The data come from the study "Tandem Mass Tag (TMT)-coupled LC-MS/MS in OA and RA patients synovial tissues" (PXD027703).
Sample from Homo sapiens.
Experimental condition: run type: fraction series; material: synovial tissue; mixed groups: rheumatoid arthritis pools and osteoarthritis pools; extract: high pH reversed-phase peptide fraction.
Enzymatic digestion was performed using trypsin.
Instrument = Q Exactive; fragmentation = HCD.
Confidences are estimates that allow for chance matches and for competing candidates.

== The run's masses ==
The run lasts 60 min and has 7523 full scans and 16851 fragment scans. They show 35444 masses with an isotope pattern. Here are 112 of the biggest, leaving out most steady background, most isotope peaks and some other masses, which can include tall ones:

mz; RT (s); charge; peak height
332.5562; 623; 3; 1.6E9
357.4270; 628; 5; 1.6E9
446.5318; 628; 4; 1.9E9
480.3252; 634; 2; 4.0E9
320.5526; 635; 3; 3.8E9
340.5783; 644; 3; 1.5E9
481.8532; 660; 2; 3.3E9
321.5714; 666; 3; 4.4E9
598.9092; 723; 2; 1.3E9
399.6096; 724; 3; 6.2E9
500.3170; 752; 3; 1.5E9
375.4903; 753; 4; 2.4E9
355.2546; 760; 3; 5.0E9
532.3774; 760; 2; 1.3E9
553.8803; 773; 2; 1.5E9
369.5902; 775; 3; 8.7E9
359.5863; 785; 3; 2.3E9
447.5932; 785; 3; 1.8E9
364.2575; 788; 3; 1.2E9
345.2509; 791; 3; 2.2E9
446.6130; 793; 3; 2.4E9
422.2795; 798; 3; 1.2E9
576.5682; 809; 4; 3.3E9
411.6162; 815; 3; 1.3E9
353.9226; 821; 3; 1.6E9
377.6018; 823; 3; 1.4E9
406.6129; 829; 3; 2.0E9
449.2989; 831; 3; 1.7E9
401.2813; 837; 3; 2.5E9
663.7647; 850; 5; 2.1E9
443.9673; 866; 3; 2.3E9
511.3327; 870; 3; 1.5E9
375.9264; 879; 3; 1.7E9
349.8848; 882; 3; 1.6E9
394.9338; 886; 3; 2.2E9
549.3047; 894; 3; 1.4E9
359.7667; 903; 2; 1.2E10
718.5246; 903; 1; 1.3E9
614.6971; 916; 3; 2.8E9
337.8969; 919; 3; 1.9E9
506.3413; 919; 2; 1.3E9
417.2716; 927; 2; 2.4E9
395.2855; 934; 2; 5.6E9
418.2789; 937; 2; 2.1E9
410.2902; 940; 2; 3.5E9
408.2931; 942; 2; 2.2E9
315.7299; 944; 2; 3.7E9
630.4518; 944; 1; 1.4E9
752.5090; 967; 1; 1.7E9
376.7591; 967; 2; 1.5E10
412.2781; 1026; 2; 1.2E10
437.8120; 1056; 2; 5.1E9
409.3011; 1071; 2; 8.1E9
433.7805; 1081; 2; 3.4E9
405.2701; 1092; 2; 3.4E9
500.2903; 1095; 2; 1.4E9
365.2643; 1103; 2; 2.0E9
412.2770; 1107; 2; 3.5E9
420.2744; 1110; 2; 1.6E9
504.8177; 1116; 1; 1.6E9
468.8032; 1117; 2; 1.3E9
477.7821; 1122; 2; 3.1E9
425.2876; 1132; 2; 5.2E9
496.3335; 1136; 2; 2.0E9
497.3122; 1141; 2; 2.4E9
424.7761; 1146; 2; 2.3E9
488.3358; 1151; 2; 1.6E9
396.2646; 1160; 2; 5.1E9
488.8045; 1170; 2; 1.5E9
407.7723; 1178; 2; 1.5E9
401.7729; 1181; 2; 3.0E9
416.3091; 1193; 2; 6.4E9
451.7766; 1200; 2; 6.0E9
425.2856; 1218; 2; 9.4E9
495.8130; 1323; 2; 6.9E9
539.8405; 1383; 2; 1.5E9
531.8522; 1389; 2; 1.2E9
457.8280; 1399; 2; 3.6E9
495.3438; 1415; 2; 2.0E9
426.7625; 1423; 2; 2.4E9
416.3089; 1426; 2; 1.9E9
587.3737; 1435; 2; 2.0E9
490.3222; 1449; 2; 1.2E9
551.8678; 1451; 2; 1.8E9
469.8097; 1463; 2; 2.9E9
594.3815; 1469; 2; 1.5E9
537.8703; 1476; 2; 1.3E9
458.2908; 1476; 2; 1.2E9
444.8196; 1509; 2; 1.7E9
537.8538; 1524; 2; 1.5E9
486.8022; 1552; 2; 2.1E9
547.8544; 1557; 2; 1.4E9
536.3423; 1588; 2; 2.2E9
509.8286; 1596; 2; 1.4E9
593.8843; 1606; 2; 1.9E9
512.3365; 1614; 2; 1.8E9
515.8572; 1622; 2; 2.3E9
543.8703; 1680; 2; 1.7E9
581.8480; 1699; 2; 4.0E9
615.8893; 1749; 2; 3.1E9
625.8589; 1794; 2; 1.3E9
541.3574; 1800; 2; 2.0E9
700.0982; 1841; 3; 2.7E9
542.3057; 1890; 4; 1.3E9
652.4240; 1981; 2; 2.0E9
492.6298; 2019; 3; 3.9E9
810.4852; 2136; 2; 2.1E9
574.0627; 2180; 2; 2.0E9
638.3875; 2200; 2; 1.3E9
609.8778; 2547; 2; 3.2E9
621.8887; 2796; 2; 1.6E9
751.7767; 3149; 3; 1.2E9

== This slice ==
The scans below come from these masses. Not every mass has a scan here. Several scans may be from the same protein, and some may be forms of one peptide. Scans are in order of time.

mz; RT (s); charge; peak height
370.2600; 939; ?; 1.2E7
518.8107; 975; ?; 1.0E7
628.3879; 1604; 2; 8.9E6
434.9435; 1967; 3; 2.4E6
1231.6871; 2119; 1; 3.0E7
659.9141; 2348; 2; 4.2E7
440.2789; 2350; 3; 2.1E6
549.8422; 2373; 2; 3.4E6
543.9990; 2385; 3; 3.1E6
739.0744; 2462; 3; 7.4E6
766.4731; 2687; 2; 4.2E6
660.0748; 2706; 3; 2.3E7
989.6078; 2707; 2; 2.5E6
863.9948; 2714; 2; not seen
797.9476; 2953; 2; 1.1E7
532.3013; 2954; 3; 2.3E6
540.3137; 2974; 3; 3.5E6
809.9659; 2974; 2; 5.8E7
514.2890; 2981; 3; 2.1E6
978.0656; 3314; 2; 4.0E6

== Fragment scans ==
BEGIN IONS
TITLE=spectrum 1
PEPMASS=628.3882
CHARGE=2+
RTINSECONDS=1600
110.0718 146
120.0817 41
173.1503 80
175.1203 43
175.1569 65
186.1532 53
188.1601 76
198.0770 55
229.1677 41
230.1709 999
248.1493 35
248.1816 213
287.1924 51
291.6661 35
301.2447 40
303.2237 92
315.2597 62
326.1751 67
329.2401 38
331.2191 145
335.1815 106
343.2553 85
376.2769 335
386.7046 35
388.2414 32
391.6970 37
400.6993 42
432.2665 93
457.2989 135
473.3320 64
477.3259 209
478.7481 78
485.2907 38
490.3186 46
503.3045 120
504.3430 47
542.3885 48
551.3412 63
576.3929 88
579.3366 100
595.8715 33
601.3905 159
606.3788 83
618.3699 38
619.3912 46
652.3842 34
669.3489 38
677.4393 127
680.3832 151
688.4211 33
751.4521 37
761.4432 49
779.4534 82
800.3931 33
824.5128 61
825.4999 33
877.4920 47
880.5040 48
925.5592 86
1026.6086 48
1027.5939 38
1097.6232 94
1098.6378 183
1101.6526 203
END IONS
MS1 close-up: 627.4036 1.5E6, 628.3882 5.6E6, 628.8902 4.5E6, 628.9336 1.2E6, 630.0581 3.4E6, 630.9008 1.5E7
Top hit: [TMT6plex]-TTFTVTK[TMT6plex], probability 99%
Protein: Caveolin-1 (CAV1, Q03135)
Peak identities: imm(F) at 120.0817; intact tag at 230.1709; a(1)+ at 303.2237; b(1)+ at 331.2191; y(1)+ at 376.2769; b(2)+ at 432.2665; y(2)+ at 477.3259; a(3)+ at 551.3412; y(3)+ at 576.3929; b(3)+ at 579.3366; y(4)+ at 677.4393; b(4)+ at 680.3832; b(5)-H2O+ at 761.4432; b(5)+ at 779.4534; y(5)+ at 824.5128; b(6)+ at 880.5040; y(6)+ at 925.5592

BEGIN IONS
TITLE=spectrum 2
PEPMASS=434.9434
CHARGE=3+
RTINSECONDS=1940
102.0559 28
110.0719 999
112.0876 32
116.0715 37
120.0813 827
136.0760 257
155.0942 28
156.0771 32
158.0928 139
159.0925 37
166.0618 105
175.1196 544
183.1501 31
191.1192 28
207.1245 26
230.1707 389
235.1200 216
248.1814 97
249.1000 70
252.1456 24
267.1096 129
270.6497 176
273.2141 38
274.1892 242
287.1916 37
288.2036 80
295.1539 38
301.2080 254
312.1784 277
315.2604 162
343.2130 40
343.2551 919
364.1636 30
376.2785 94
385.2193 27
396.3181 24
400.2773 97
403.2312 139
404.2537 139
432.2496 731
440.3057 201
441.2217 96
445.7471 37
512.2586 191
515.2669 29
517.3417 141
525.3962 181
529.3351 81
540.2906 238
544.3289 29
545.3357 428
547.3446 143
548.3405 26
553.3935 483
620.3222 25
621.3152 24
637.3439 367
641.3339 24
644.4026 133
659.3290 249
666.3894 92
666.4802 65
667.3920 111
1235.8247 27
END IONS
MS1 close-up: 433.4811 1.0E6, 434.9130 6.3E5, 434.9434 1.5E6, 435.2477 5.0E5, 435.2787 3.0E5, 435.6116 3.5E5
Top hit: [TMT6plex]-LPLLPHEVR, probability 99%
Protein: ATPase GET3 (GET3, O43681)
Peak identities: imm(E) at 102.0559; imm(H) at 110.0719; imm(R-NH3) at 112.0876; y(1)-NH3+ at 158.0928; y(1)+ at 175.1196; internal-PH-CO at 207.1245; intact tag at 230.1707; internal-PH at 235.1200; internal-HE-H2O at 249.1000; internal-HE at 267.1096; y(4)++ at 270.6497; y(2)+ at 274.1892; a(1)+ at 315.2604; b(1)+ at 343.2551; internal-PHE at 364.1636; y(3)-H2O+ at 385.2193; y(3)+ at 403.2312; b(2)+ at 440.3057; a(3)+ at 525.3962; y(4)+ at 540.2906; b(3)+ at 553.3935; y(5)-NH3+ at 620.3222; y(5)+ at 637.3439; b(4)+ at 666.4802

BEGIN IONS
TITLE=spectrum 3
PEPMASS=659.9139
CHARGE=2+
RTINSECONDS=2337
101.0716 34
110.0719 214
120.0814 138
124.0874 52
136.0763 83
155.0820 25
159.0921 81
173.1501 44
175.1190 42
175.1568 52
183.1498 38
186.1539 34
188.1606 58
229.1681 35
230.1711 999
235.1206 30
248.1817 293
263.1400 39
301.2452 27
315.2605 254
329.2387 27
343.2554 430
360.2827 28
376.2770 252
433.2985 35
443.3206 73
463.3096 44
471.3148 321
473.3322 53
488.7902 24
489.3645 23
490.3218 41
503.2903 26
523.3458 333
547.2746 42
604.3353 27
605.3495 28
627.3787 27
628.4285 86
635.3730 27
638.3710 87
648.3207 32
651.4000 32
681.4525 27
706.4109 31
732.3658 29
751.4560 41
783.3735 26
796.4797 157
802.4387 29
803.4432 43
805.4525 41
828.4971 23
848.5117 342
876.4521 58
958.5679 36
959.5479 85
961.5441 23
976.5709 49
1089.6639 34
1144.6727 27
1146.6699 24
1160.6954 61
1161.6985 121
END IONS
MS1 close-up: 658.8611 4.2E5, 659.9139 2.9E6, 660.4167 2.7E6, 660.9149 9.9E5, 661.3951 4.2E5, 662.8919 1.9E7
Top hit: [TMT6plex]-LQPLDFK[TMT6plex], probability 99%
Protein: Antithrombin-III (SERPINC1, P01008)
Peak identities: imm(Q) at 101.0716; imm(F) at 120.0814; intact tag at 230.1711; a(1)+ at 315.2605; b(1)+ at 343.2554; y(1)+ at 376.2770; a(2)+ at 443.3206; b(2)+ at 471.3148; y(6)++ at 488.7902; y(2)+ at 523.3458; y(3)+ at 638.3710; precursor-NH3++ at 651.4000; b(4)+ at 681.4525; y(4)+ at 751.4560; b(5)+ at 796.4797; y(5)+ at 848.5117; y(6)-H2O+ at 958.5679; y(6)-NH3+ at 959.5479; y(6)+ at 976.5709

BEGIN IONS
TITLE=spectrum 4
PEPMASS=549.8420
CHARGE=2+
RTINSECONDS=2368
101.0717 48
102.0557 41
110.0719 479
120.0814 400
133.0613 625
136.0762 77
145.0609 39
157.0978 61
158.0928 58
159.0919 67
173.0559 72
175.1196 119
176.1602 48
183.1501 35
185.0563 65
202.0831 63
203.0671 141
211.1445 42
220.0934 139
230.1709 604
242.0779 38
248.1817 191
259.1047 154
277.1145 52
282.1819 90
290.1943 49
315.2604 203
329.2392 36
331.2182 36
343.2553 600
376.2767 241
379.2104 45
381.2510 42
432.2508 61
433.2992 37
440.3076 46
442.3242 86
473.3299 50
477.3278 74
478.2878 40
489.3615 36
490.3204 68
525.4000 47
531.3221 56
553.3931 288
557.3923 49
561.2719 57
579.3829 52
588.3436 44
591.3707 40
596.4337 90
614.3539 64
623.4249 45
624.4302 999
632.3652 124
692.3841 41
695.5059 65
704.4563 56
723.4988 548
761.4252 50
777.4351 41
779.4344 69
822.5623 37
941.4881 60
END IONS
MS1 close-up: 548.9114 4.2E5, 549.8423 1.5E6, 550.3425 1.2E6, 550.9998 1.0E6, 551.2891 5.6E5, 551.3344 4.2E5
Top hit: [TMT6plex]-LPLAVVGSN, probability 99%
Protein: Septin-7 (SEPTIN7, Q16181)
Peak identities: y(1)+ at 133.0613; internal-GS at 145.0609; internal-VG at 157.0978; internal-PL-CO at 183.1501; y(2)-H2O+ at 202.0831; y(2)-NH3+ at 203.0671; internal-PL at 211.1445; y(2)+ at 220.0934; intact tag at 230.1709; y(3)-H2O+ at 259.1047; y(3)+ at 277.1145; internal-PLA at 282.1819; a(1)+ at 315.2604; b(1)+ at 343.2553; internal-PLAV at 381.2510; b(2)+ at 440.3076; a(3)+ at 525.4000; b(3)+ at 553.3931; a(4)+ at 596.4337; b(4)+ at 624.4302; a(5)+ at 695.5059; b(5)+ at 723.4988; b(6)+ at 822.5623

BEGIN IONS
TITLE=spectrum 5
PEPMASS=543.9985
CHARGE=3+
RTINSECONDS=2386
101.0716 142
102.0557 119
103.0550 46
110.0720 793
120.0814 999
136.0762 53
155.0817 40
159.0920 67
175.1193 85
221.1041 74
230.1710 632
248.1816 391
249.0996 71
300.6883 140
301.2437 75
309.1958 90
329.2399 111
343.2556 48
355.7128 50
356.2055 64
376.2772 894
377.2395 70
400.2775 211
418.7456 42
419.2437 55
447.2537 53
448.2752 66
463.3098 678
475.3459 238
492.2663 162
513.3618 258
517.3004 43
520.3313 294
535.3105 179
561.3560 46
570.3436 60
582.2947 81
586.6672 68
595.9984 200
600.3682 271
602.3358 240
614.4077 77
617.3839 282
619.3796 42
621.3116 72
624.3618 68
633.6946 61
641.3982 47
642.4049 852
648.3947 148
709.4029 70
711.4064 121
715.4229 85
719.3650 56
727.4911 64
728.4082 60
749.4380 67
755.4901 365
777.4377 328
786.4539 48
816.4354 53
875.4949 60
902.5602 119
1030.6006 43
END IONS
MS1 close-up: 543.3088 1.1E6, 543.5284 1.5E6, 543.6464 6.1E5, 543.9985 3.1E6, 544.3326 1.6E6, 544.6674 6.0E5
Top hit: [TMT6plex]-VALEIFQHSK[TMT6plex], probability 99%
Protein: Large ribosomal subunit protein mL39 (MRPL39, Q9NYK5)
Peak identities: imm(Q) at 101.0716; imm(E) at 102.0557; imm(H) at 110.0720; imm(F) at 120.0814; intact tag at 230.1710; y(3)++ at 300.6883; a(1)+ at 301.2437; b(1)+ at 329.2399; y(4)-H2O++ at 355.7128; y(4)-NH3++ at 356.2055; y(1)+ at 376.2772; b(2)+ at 400.2775; y(2)+ at 463.3098; b(3)+ at 513.3618; y(3)+ at 600.3682; a(4)+ at 614.4077; b(4)+ at 642.4049; y(4)-NH3+ at 711.4064; a(5)+ at 727.4911; b(5)+ at 755.4901; y(5)+ at 875.4949; b(6)+ at 902.5602

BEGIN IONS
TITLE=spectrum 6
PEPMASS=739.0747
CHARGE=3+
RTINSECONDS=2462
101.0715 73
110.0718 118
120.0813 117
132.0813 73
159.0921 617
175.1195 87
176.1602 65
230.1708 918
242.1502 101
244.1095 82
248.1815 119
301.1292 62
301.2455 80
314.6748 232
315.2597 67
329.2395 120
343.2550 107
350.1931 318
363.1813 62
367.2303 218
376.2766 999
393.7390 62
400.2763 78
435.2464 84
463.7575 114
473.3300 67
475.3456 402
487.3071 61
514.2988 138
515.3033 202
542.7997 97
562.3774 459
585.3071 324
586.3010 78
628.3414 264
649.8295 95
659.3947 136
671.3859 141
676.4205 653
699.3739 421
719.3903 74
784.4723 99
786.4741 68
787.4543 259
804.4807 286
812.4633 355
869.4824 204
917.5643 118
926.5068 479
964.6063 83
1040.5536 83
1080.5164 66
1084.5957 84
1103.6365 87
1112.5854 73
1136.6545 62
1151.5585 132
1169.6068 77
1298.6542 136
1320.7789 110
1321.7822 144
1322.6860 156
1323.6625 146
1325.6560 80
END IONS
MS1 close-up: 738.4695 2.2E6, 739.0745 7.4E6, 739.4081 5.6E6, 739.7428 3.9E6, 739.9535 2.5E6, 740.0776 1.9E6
Top hit: [TMT6plex]-HFNALGGWGELQNSVK[TMT6plex], probability 99%
Protein: Leukotriene A-4 hydrolase (LTA4H, P09960)
Peak identities: imm(Q) at 101.0715; imm(H) at 110.0718; imm(F) at 120.0813; imm(W) at 159.0921; intact tag at 230.1708; internal-LQ at 242.1502; internal-GW at 244.1095; internal-GGW at 301.1292; b(3)++ at 314.6748; b(4)++ at 350.1931; b(1)+ at 367.2303; y(1)+ at 376.2766; y(5)-H2O++ at 393.7390; b(6)++ at 435.2464; b(7)++ at 463.7575; y(2)+ at 475.3456; b(2)+ at 514.2988; y(3)+ at 562.3774; b(9)++ at 585.3071; b(3)+ at 628.3414; b(10)++ at 649.8295; y(4)-NH3+ at 659.3947; a(4)+ at 671.3859; y(4)+ at 676.4205; b(4)+ at 699.3739; a(5)+ at 784.4723; y(5)-H2O+ at 786.4741; y(5)-NH3+ at 787.4543; y(5)+ at 804.4807; b(5)+ at 812.4633; b(6)+ at 869.4824; y(6)+ at 917.5643; b(7)+ at 926.5068; a(8)+ at 1084.5957; y(8)+ at 1103.6365; b(8)+ at 1112.5854; b(9)+ at 1169.6068; b(10)+ at 1298.6542

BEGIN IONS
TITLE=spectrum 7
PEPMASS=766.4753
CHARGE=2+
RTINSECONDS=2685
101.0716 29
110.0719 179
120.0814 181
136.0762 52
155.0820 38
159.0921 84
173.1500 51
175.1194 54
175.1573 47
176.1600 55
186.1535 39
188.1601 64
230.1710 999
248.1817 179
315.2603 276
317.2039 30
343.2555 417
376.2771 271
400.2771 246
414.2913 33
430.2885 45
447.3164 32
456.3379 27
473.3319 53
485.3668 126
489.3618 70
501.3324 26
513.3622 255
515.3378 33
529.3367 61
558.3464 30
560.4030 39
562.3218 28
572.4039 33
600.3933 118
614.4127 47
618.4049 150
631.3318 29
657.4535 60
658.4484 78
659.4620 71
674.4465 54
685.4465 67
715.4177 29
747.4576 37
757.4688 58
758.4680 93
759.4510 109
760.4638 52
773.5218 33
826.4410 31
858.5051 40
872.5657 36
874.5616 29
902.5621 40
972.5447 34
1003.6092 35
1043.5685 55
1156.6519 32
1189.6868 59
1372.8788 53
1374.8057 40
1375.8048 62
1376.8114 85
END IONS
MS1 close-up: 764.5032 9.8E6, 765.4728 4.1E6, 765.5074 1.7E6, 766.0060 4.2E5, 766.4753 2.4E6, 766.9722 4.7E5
Top hit: [TMT6plex]-LWTEVNALK[TMT6plex], probability 90%
Protein: C-type lectin domain family 3 member A (CLEC3A, O75596)
Peak identities: imm(W) at 159.0921; intact tag at 230.1710; a(1)+ at 315.2603; b(1)+ at 343.2555; y(1)+ at 376.2771; y(2)+ at 489.3618; a(2)+ at 501.3324; b(2)+ at 529.3367; y(3)+ at 560.4030; y(4)+ at 674.4465; precursor-H2O++ at 757.4688; y(5)+ at 773.5218; b(5)+ at 858.5051; y(6)+ at 902.5621; b(6)+ at 972.5447; y(7)+ at 1003.6092; b(7)+ at 1043.5685; b(8)+ at 1156.6519; y(8)+ at 1189.6868

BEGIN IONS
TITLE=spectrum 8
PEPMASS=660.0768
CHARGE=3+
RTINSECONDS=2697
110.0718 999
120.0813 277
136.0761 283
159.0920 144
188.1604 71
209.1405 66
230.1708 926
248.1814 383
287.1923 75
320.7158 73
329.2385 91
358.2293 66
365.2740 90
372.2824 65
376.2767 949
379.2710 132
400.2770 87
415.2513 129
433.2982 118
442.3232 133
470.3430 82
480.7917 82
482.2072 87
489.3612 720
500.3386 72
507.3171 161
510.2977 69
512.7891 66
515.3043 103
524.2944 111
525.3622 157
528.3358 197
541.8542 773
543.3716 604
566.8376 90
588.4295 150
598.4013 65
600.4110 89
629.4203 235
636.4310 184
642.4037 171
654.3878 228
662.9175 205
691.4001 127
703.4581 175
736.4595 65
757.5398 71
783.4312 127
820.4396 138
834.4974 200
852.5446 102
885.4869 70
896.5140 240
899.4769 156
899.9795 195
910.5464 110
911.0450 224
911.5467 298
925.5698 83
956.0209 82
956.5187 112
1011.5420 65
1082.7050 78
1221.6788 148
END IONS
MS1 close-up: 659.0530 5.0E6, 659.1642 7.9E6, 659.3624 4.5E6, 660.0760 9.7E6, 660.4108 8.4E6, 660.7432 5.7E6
Top hit: [TMT6plex]-GLK[TMT6plex]PLDIEFMK[TMT6plex], probability 99%
Protein: Septin-7 (SEPTIN7, Q16181)
Peak identities: imm(F) at 120.0813; intact tag at 230.1708; b(1)+ at 287.1923; a(2)+ at 372.2824; y(1)+ at 376.2767; b(3)++ at 379.2710; b(2)+ at 400.2770; y(2)+ at 507.3171; b(6)++ at 541.8542; b(7)++ at 598.4013; y(3)+ at 654.3878; b(8)++ at 662.9175; b(9)++ at 736.4595; b(3)+ at 757.5398; y(4)+ at 783.4312; y(5)+ at 896.5140; y(6)+ at 1011.5420; b(6)+ at 1082.7050; y(8)+ at 1221.6788

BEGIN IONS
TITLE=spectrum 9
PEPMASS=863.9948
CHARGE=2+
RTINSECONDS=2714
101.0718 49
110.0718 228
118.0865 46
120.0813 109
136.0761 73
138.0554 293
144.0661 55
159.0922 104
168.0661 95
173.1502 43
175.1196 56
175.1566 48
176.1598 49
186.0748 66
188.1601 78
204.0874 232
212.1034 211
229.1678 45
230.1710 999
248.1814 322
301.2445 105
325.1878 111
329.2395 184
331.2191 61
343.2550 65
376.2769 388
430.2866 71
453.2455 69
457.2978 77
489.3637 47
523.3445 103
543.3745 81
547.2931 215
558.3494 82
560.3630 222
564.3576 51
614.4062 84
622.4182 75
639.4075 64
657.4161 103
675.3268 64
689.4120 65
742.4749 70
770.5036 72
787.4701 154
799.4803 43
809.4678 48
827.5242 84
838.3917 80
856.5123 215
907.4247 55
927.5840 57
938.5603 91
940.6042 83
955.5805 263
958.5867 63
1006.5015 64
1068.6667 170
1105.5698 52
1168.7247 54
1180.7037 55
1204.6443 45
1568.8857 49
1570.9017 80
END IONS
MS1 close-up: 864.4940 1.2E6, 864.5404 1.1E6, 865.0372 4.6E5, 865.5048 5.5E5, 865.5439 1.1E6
Top hit: [TMT6plex]-TTN[Deamidated]SSWVVVFK[TMT6plex], probability 98%
Protein: Phosphatidylinositol-binding clathrin assembly protein (PICALM, Q13492)
Peak identities: imm(F) at 120.0813; imm(W) at 159.0922; intact tag at 230.1710; b(1)+ at 331.2191; y(1)+ at 376.2769; y(2)+ at 523.3445; b(3)+ at 547.2931; y(3)+ at 622.4182; b(6)+ at 907.4247; b(7)+ at 1006.5015; b(8)+ at 1105.5698; y(8)+ at 1180.7037; b(9)+ at 1204.6443

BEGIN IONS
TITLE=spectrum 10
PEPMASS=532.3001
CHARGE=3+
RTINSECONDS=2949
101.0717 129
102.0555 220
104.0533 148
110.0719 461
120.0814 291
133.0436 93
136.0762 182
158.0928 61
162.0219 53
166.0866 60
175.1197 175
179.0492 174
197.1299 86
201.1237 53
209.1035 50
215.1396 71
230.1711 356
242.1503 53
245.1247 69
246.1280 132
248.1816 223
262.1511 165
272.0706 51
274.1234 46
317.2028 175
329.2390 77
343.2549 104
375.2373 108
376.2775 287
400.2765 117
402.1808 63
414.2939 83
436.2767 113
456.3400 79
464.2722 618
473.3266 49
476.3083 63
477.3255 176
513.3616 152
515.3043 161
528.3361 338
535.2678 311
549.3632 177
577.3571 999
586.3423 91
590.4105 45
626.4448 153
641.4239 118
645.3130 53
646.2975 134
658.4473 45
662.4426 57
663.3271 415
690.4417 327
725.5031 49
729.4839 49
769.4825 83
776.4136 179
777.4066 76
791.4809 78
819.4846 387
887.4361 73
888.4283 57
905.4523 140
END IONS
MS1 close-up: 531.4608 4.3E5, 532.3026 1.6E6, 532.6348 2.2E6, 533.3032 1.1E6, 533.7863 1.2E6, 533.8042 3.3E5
Top hit: [TMT6plex]-SFLIEIQC[Carbamidomethyl]ISR, probability 99%
Protein: Caveolin-1 (CAV1, Q03135)
Peak identities: imm(Q) at 101.0717; imm(E) at 102.0555; imm(F) at 120.0814; imm(C(cam)) at 133.0436; y(1)-NH3+ at 158.0928; y(1)+ at 175.1197; internal-IS at 201.1237; intact tag at 230.1711; internal-IQ at 242.1503; y(2)-NH3+ at 245.1247; internal-C[Carbamidomethyl]I-CO at 246.1280; y(2)+ at 262.1511; internal-C[Carbamidomethyl]I at 274.1234; b(1)+ at 317.2028; y(3)+ at 375.2373; internal-IQC[Carbamidomethyl] at 402.1808; a(2)+ at 436.2767; b(2)+ at 464.2722; y(4)+ at 535.2678; a(3)+ at 549.3632; b(3)+ at 577.3571; y(5)-H2O+ at 645.3130; y(5)-NH3+ at 646.2975; a(4)+ at 662.4426; y(5)+ at 663.3271; b(4)+ at 690.4417; y(6)+ at 776.4136; b(5)+ at 819.4846; y(7)-H2O+ at 887.4361; y(7)-NH3+ at 888.4283; y(7)+ at 905.4523

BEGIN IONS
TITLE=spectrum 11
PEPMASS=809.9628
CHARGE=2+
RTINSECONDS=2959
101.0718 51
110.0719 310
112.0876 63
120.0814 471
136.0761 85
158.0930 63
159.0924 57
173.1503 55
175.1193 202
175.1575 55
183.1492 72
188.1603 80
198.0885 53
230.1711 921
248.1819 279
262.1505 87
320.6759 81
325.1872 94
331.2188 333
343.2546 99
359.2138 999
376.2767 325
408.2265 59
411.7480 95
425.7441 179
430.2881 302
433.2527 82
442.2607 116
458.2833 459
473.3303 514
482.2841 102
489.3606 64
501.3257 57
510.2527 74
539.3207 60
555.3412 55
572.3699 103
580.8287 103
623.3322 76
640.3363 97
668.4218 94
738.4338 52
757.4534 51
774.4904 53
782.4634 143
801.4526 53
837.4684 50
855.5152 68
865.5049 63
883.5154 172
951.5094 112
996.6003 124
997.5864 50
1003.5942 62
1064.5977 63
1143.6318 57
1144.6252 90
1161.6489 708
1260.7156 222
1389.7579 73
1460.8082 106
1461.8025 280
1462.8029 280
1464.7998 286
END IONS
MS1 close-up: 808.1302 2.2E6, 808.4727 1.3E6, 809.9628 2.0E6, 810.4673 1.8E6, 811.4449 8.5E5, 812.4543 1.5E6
Top hit: [TMT6plex]-EVPLNTIIFMGR, probability 99%
Protein: Antithrombin-III (SERPINC1, P01008)
Peak identities: imm(R-NH3) at 112.0876; imm(F) at 120.0814; y(1)-NH3+ at 158.0930; y(1)+ at 175.1193; intact tag at 230.1711; internal-PLN at 325.1872; a(1)+ at 331.2188; b(1)+ at 359.2138; a(2)+ at 430.2881; b(2)+ at 458.2833; y(4)+ at 510.2527; internal-PLNTI at 539.3207; b(3)+ at 555.3412; y(5)+ at 623.3322; b(4)+ at 668.4218; b(5)+ at 782.4634; precursor-NH3++ at 801.4526; y(7)+ at 837.4684; a(6)+ at 855.5152; b(6)-H2O+ at 865.5049; b(6)+ at 883.5154; y(8)+ at 951.5094; b(7)+ at 996.6003; y(9)+ at 1064.5977; y(10)-H2O+ at 1143.6318; y(10)-NH3+ at 1144.6252; y(10)+ at 1161.6489; y(11)+ at 1260.7156

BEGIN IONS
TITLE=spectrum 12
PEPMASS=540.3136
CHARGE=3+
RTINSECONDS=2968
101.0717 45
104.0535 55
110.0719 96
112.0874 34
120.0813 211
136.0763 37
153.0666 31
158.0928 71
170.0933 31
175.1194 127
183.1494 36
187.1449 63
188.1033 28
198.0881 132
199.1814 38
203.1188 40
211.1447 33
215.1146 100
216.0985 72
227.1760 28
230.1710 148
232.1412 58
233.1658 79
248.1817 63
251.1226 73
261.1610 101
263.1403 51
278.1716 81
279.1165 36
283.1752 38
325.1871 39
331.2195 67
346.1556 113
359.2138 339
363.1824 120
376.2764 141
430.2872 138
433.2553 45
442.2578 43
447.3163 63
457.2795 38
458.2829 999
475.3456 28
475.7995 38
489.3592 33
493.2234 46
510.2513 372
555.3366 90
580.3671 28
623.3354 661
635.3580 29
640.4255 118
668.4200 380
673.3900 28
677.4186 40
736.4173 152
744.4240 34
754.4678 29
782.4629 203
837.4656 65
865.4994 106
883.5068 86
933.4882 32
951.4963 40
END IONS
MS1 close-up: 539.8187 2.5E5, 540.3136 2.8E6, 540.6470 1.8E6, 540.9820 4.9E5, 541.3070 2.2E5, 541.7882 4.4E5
Same neutral mass as scan 11, in a different charge state and at about the same time. The peaks in common include that scan's b(3)+, b(4)+, b(5)+, b(6)+, y(1)+, y(4)+, y(5)+ and y(7)+.
Top hit: [TMT6plex]-EVPLNTIIFMGR, probability 99%
Protein: Antithrombin-III (SERPINC1, P01008)
Peak identities: imm(M) at 104.0535; imm(R-NH3) at 112.0874; imm(F) at 120.0813; y(1)-NH3+ at 158.0928; y(1)+ at 175.1194; internal-PL-CO at 183.1494; internal-NT-CO at 188.1033; internal-NT-H2O at 198.0881; internal-II-CO at 199.1814; internal-PL at 211.1447; y(2)-NH3+ at 215.1146; internal-NT at 216.0985; internal-II at 227.1760; intact tag at 230.1710; y(2)+ at 232.1412; internal-IF-CO at 233.1658; internal-FM-CO at 251.1226; internal-IF at 261.1610; internal-FM at 279.1165; internal-PLN at 325.1871; a(1)+ at 331.2195; y(3)-NH3+ at 346.1556; b(1)+ at 359.2138; y(3)+ at 363.1824; a(2)+ at 430.2872; b(2)+ at 458.2829; y(4)-NH3+ at 493.2234; y(4)+ at 510.2513; b(3)+ at 555.3366; y(5)+ at 623.3354; a(4)+ at 640.4255; b(4)+ at 668.4200; y(6)+ at 736.4173; a(5)+ at 754.4678; b(5)+ at 782.4629; y(7)+ at 837.4656; b(6)-H2O+ at 865.4994; b(6)+ at 883.5068

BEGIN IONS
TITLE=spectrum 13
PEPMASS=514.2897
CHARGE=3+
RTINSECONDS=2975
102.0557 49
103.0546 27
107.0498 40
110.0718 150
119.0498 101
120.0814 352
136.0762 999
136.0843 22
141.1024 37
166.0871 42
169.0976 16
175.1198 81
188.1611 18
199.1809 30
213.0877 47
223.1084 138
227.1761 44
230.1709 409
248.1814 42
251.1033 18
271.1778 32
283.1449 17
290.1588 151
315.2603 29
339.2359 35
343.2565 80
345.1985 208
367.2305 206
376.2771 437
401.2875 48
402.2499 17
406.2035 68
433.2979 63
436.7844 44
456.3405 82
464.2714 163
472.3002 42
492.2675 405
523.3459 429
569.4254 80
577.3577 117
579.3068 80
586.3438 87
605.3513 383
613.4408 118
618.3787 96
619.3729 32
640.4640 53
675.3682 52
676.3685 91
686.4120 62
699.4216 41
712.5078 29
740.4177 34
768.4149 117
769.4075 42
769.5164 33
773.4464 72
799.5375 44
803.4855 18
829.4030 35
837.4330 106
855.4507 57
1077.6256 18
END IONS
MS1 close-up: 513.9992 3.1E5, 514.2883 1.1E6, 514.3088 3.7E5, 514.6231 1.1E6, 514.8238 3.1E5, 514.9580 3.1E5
Top hit: [TMT6plex]-DFLYSYFK[TMT6plex], probability 99%
Protein: Leukotriene A-4 hydrolase (LTA4H, P09960)
Peak identities: imm(F) at 120.0814; imm(Y) at 136.0762; internal-YS-CO at 223.1084; intact tag at 230.1709; internal-YS at 251.1033; b(1)+ at 345.1985; y(1)+ at 376.2771; a(2)+ at 464.2714; b(2)+ at 492.2675; y(2)+ at 523.3459; a(3)+ at 577.3577; b(3)+ at 605.3513; y(3)+ at 686.4120; a(4)+ at 740.4177; b(4)+ at 768.4149; y(4)+ at 773.4464; b(5)-H2O+ at 837.4330; b(5)+ at 855.4507

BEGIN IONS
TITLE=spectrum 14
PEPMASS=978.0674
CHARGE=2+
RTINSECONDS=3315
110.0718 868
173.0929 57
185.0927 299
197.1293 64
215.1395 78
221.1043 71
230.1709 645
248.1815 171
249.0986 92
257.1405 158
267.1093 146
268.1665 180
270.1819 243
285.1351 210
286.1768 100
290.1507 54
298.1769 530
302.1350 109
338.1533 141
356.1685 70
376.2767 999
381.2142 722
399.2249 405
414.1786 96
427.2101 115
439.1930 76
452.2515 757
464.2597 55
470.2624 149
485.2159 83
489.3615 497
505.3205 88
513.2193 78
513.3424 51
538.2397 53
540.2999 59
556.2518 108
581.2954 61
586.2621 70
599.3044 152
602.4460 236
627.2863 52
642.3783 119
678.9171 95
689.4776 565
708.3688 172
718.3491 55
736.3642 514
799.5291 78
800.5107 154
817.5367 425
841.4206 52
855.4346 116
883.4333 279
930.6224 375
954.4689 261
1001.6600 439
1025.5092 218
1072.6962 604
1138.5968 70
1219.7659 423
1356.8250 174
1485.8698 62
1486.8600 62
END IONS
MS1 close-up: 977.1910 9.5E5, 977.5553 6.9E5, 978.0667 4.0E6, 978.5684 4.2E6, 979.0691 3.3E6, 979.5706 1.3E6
Top hit: [Acetyl]-AALTAEHFAALQSLLK[TMT6plex], probability 99%
Protein: COMM domain-containing protein 9 (COMMD9, Q9P000)
Peak identities: imm(H) at 110.0718; internal-TA at 173.0929; b(2)+ at 185.0927; internal-LT-H2O at 197.1293; internal-LT at 215.1395; intact tag at 230.1709; internal-EH-H2O at 249.0986; internal-HF-CO at 257.1405; internal-EH at 267.1093; internal-ALT-H2O at 268.1665; a(3)+ at 270.1819; internal-HF at 285.1351; internal-ALT at 286.1768; internal-FAA at 290.1507; b(3)+ at 298.1769; internal-TAE at 302.1350; y(1)+ at 376.2767; b(4)-H2O+ at 381.2142; b(4)+ at 399.2249; internal-EHF at 414.1786; internal-HFAA at 427.2101; internal-TAEH at 439.1930; b(5)-H2O+ at 452.2515; b(5)+ at 470.2624; internal-AEHF at 485.2159; y(2)+ at 489.3615; b(6)-H2O+ at 581.2954; b(6)+ at 599.3044; y(3)+ at 602.4460; y(10)++ at 678.9171; y(4)+ at 689.4776; a(7)+ at 708.3688; b(7)-H2O+ at 718.3491; b(7)+ at 736.3642; y(5)-H2O+ at 799.5291; y(5)-NH3+ at 800.5107; y(5)+ at 817.5367; a(8)+ at 855.4346; b(8)+ at 883.4333; y(6)+ at 930.6224; b(9)+ at 954.4689; y(7)+ at 1001.6600; b(10)+ at 1025.5092; y(8)+ at 1072.6962; b(11)+ at 1138.5968; y(9)+ at 1219.7659; y(10)+ at 1356.8250; y(11)+ at 1485.8698

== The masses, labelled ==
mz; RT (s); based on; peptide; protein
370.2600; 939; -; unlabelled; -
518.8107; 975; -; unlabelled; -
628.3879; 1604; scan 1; [TMT6plex]-TTFTVTK[TMT6plex]; CAV1
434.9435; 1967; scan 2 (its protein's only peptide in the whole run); [TMT6plex]-LPLLPHEVR; GET3 (rests on one peptide)
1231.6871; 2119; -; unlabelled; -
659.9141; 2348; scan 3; [TMT6plex]-LQPLDFK[TMT6plex]; SERPINC1
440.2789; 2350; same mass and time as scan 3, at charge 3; [TMT6plex]-LQPLDFK[TMT6plex]; SERPINC1
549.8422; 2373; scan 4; [TMT6plex]-LPLAVVGSN; SEPTIN7
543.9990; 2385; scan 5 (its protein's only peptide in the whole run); [TMT6plex]-VALEIFQHSK[TMT6plex]; MRPL39 (rests on one peptide)
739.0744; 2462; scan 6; [TMT6plex]-HFNALGGWGELQNSVK[TMT6plex]; LTA4H
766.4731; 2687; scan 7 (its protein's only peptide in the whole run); [TMT6plex]-LWTEVNALK[TMT6plex]; CLEC3A (rests on one peptide)
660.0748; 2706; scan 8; [TMT6plex]-GLK[TMT6plex]PLDIEFMK[TMT6plex]; SEPTIN7
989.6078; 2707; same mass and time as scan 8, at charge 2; [TMT6plex]-GLK[TMT6plex]PLDIEFMK[TMT6plex]; SEPTIN7
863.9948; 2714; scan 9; [TMT6plex]-TTN[Deamidated]SSWVVVFK[TMT6plex]; PICALM
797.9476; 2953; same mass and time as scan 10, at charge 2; [TMT6plex]-SFLIEIQC[Carbamidomethyl]ISR; CAV1
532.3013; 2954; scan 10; [TMT6plex]-SFLIEIQC[Carbamidomethyl]ISR; CAV1
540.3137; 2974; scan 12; [TMT6plex]-EVPLNTIIFMGR; SERPINC1
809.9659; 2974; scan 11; [TMT6plex]-EVPLNTIIFMGR; SERPINC1
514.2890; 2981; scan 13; [TMT6plex]-DFLYSYFK[TMT6plex]; LTA4H
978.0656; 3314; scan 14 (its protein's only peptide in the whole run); [Acetyl]-AALTAEHFAALQSLLK[TMT6plex]; COMMD9 (rests on one peptide)

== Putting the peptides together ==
- Scans 1 and 10: 2 peptides of Caveolin-1 (CAV1, Q03135). These scans cover residues 90-96 and 136-146 of its 178 residues.
- Scans 3, 11 and 12: 2 peptides of Antithrombin-III (SERPINC1, P01008). These scans cover residues 202-208 and 446-457 of its 464 residues.
- Scans 4 and 8: 2 peptides of Septin-7 (SEPTIN7, Q16181). These scans cover residues 171-181 and 244-252 of its 437 residues.
- Scans 6 and 13: 2 peptides of Leukotriene A-4 hydrolase (LTA4H, P09960). These scans cover residues 340-355 and 427-434 of its 611 residues.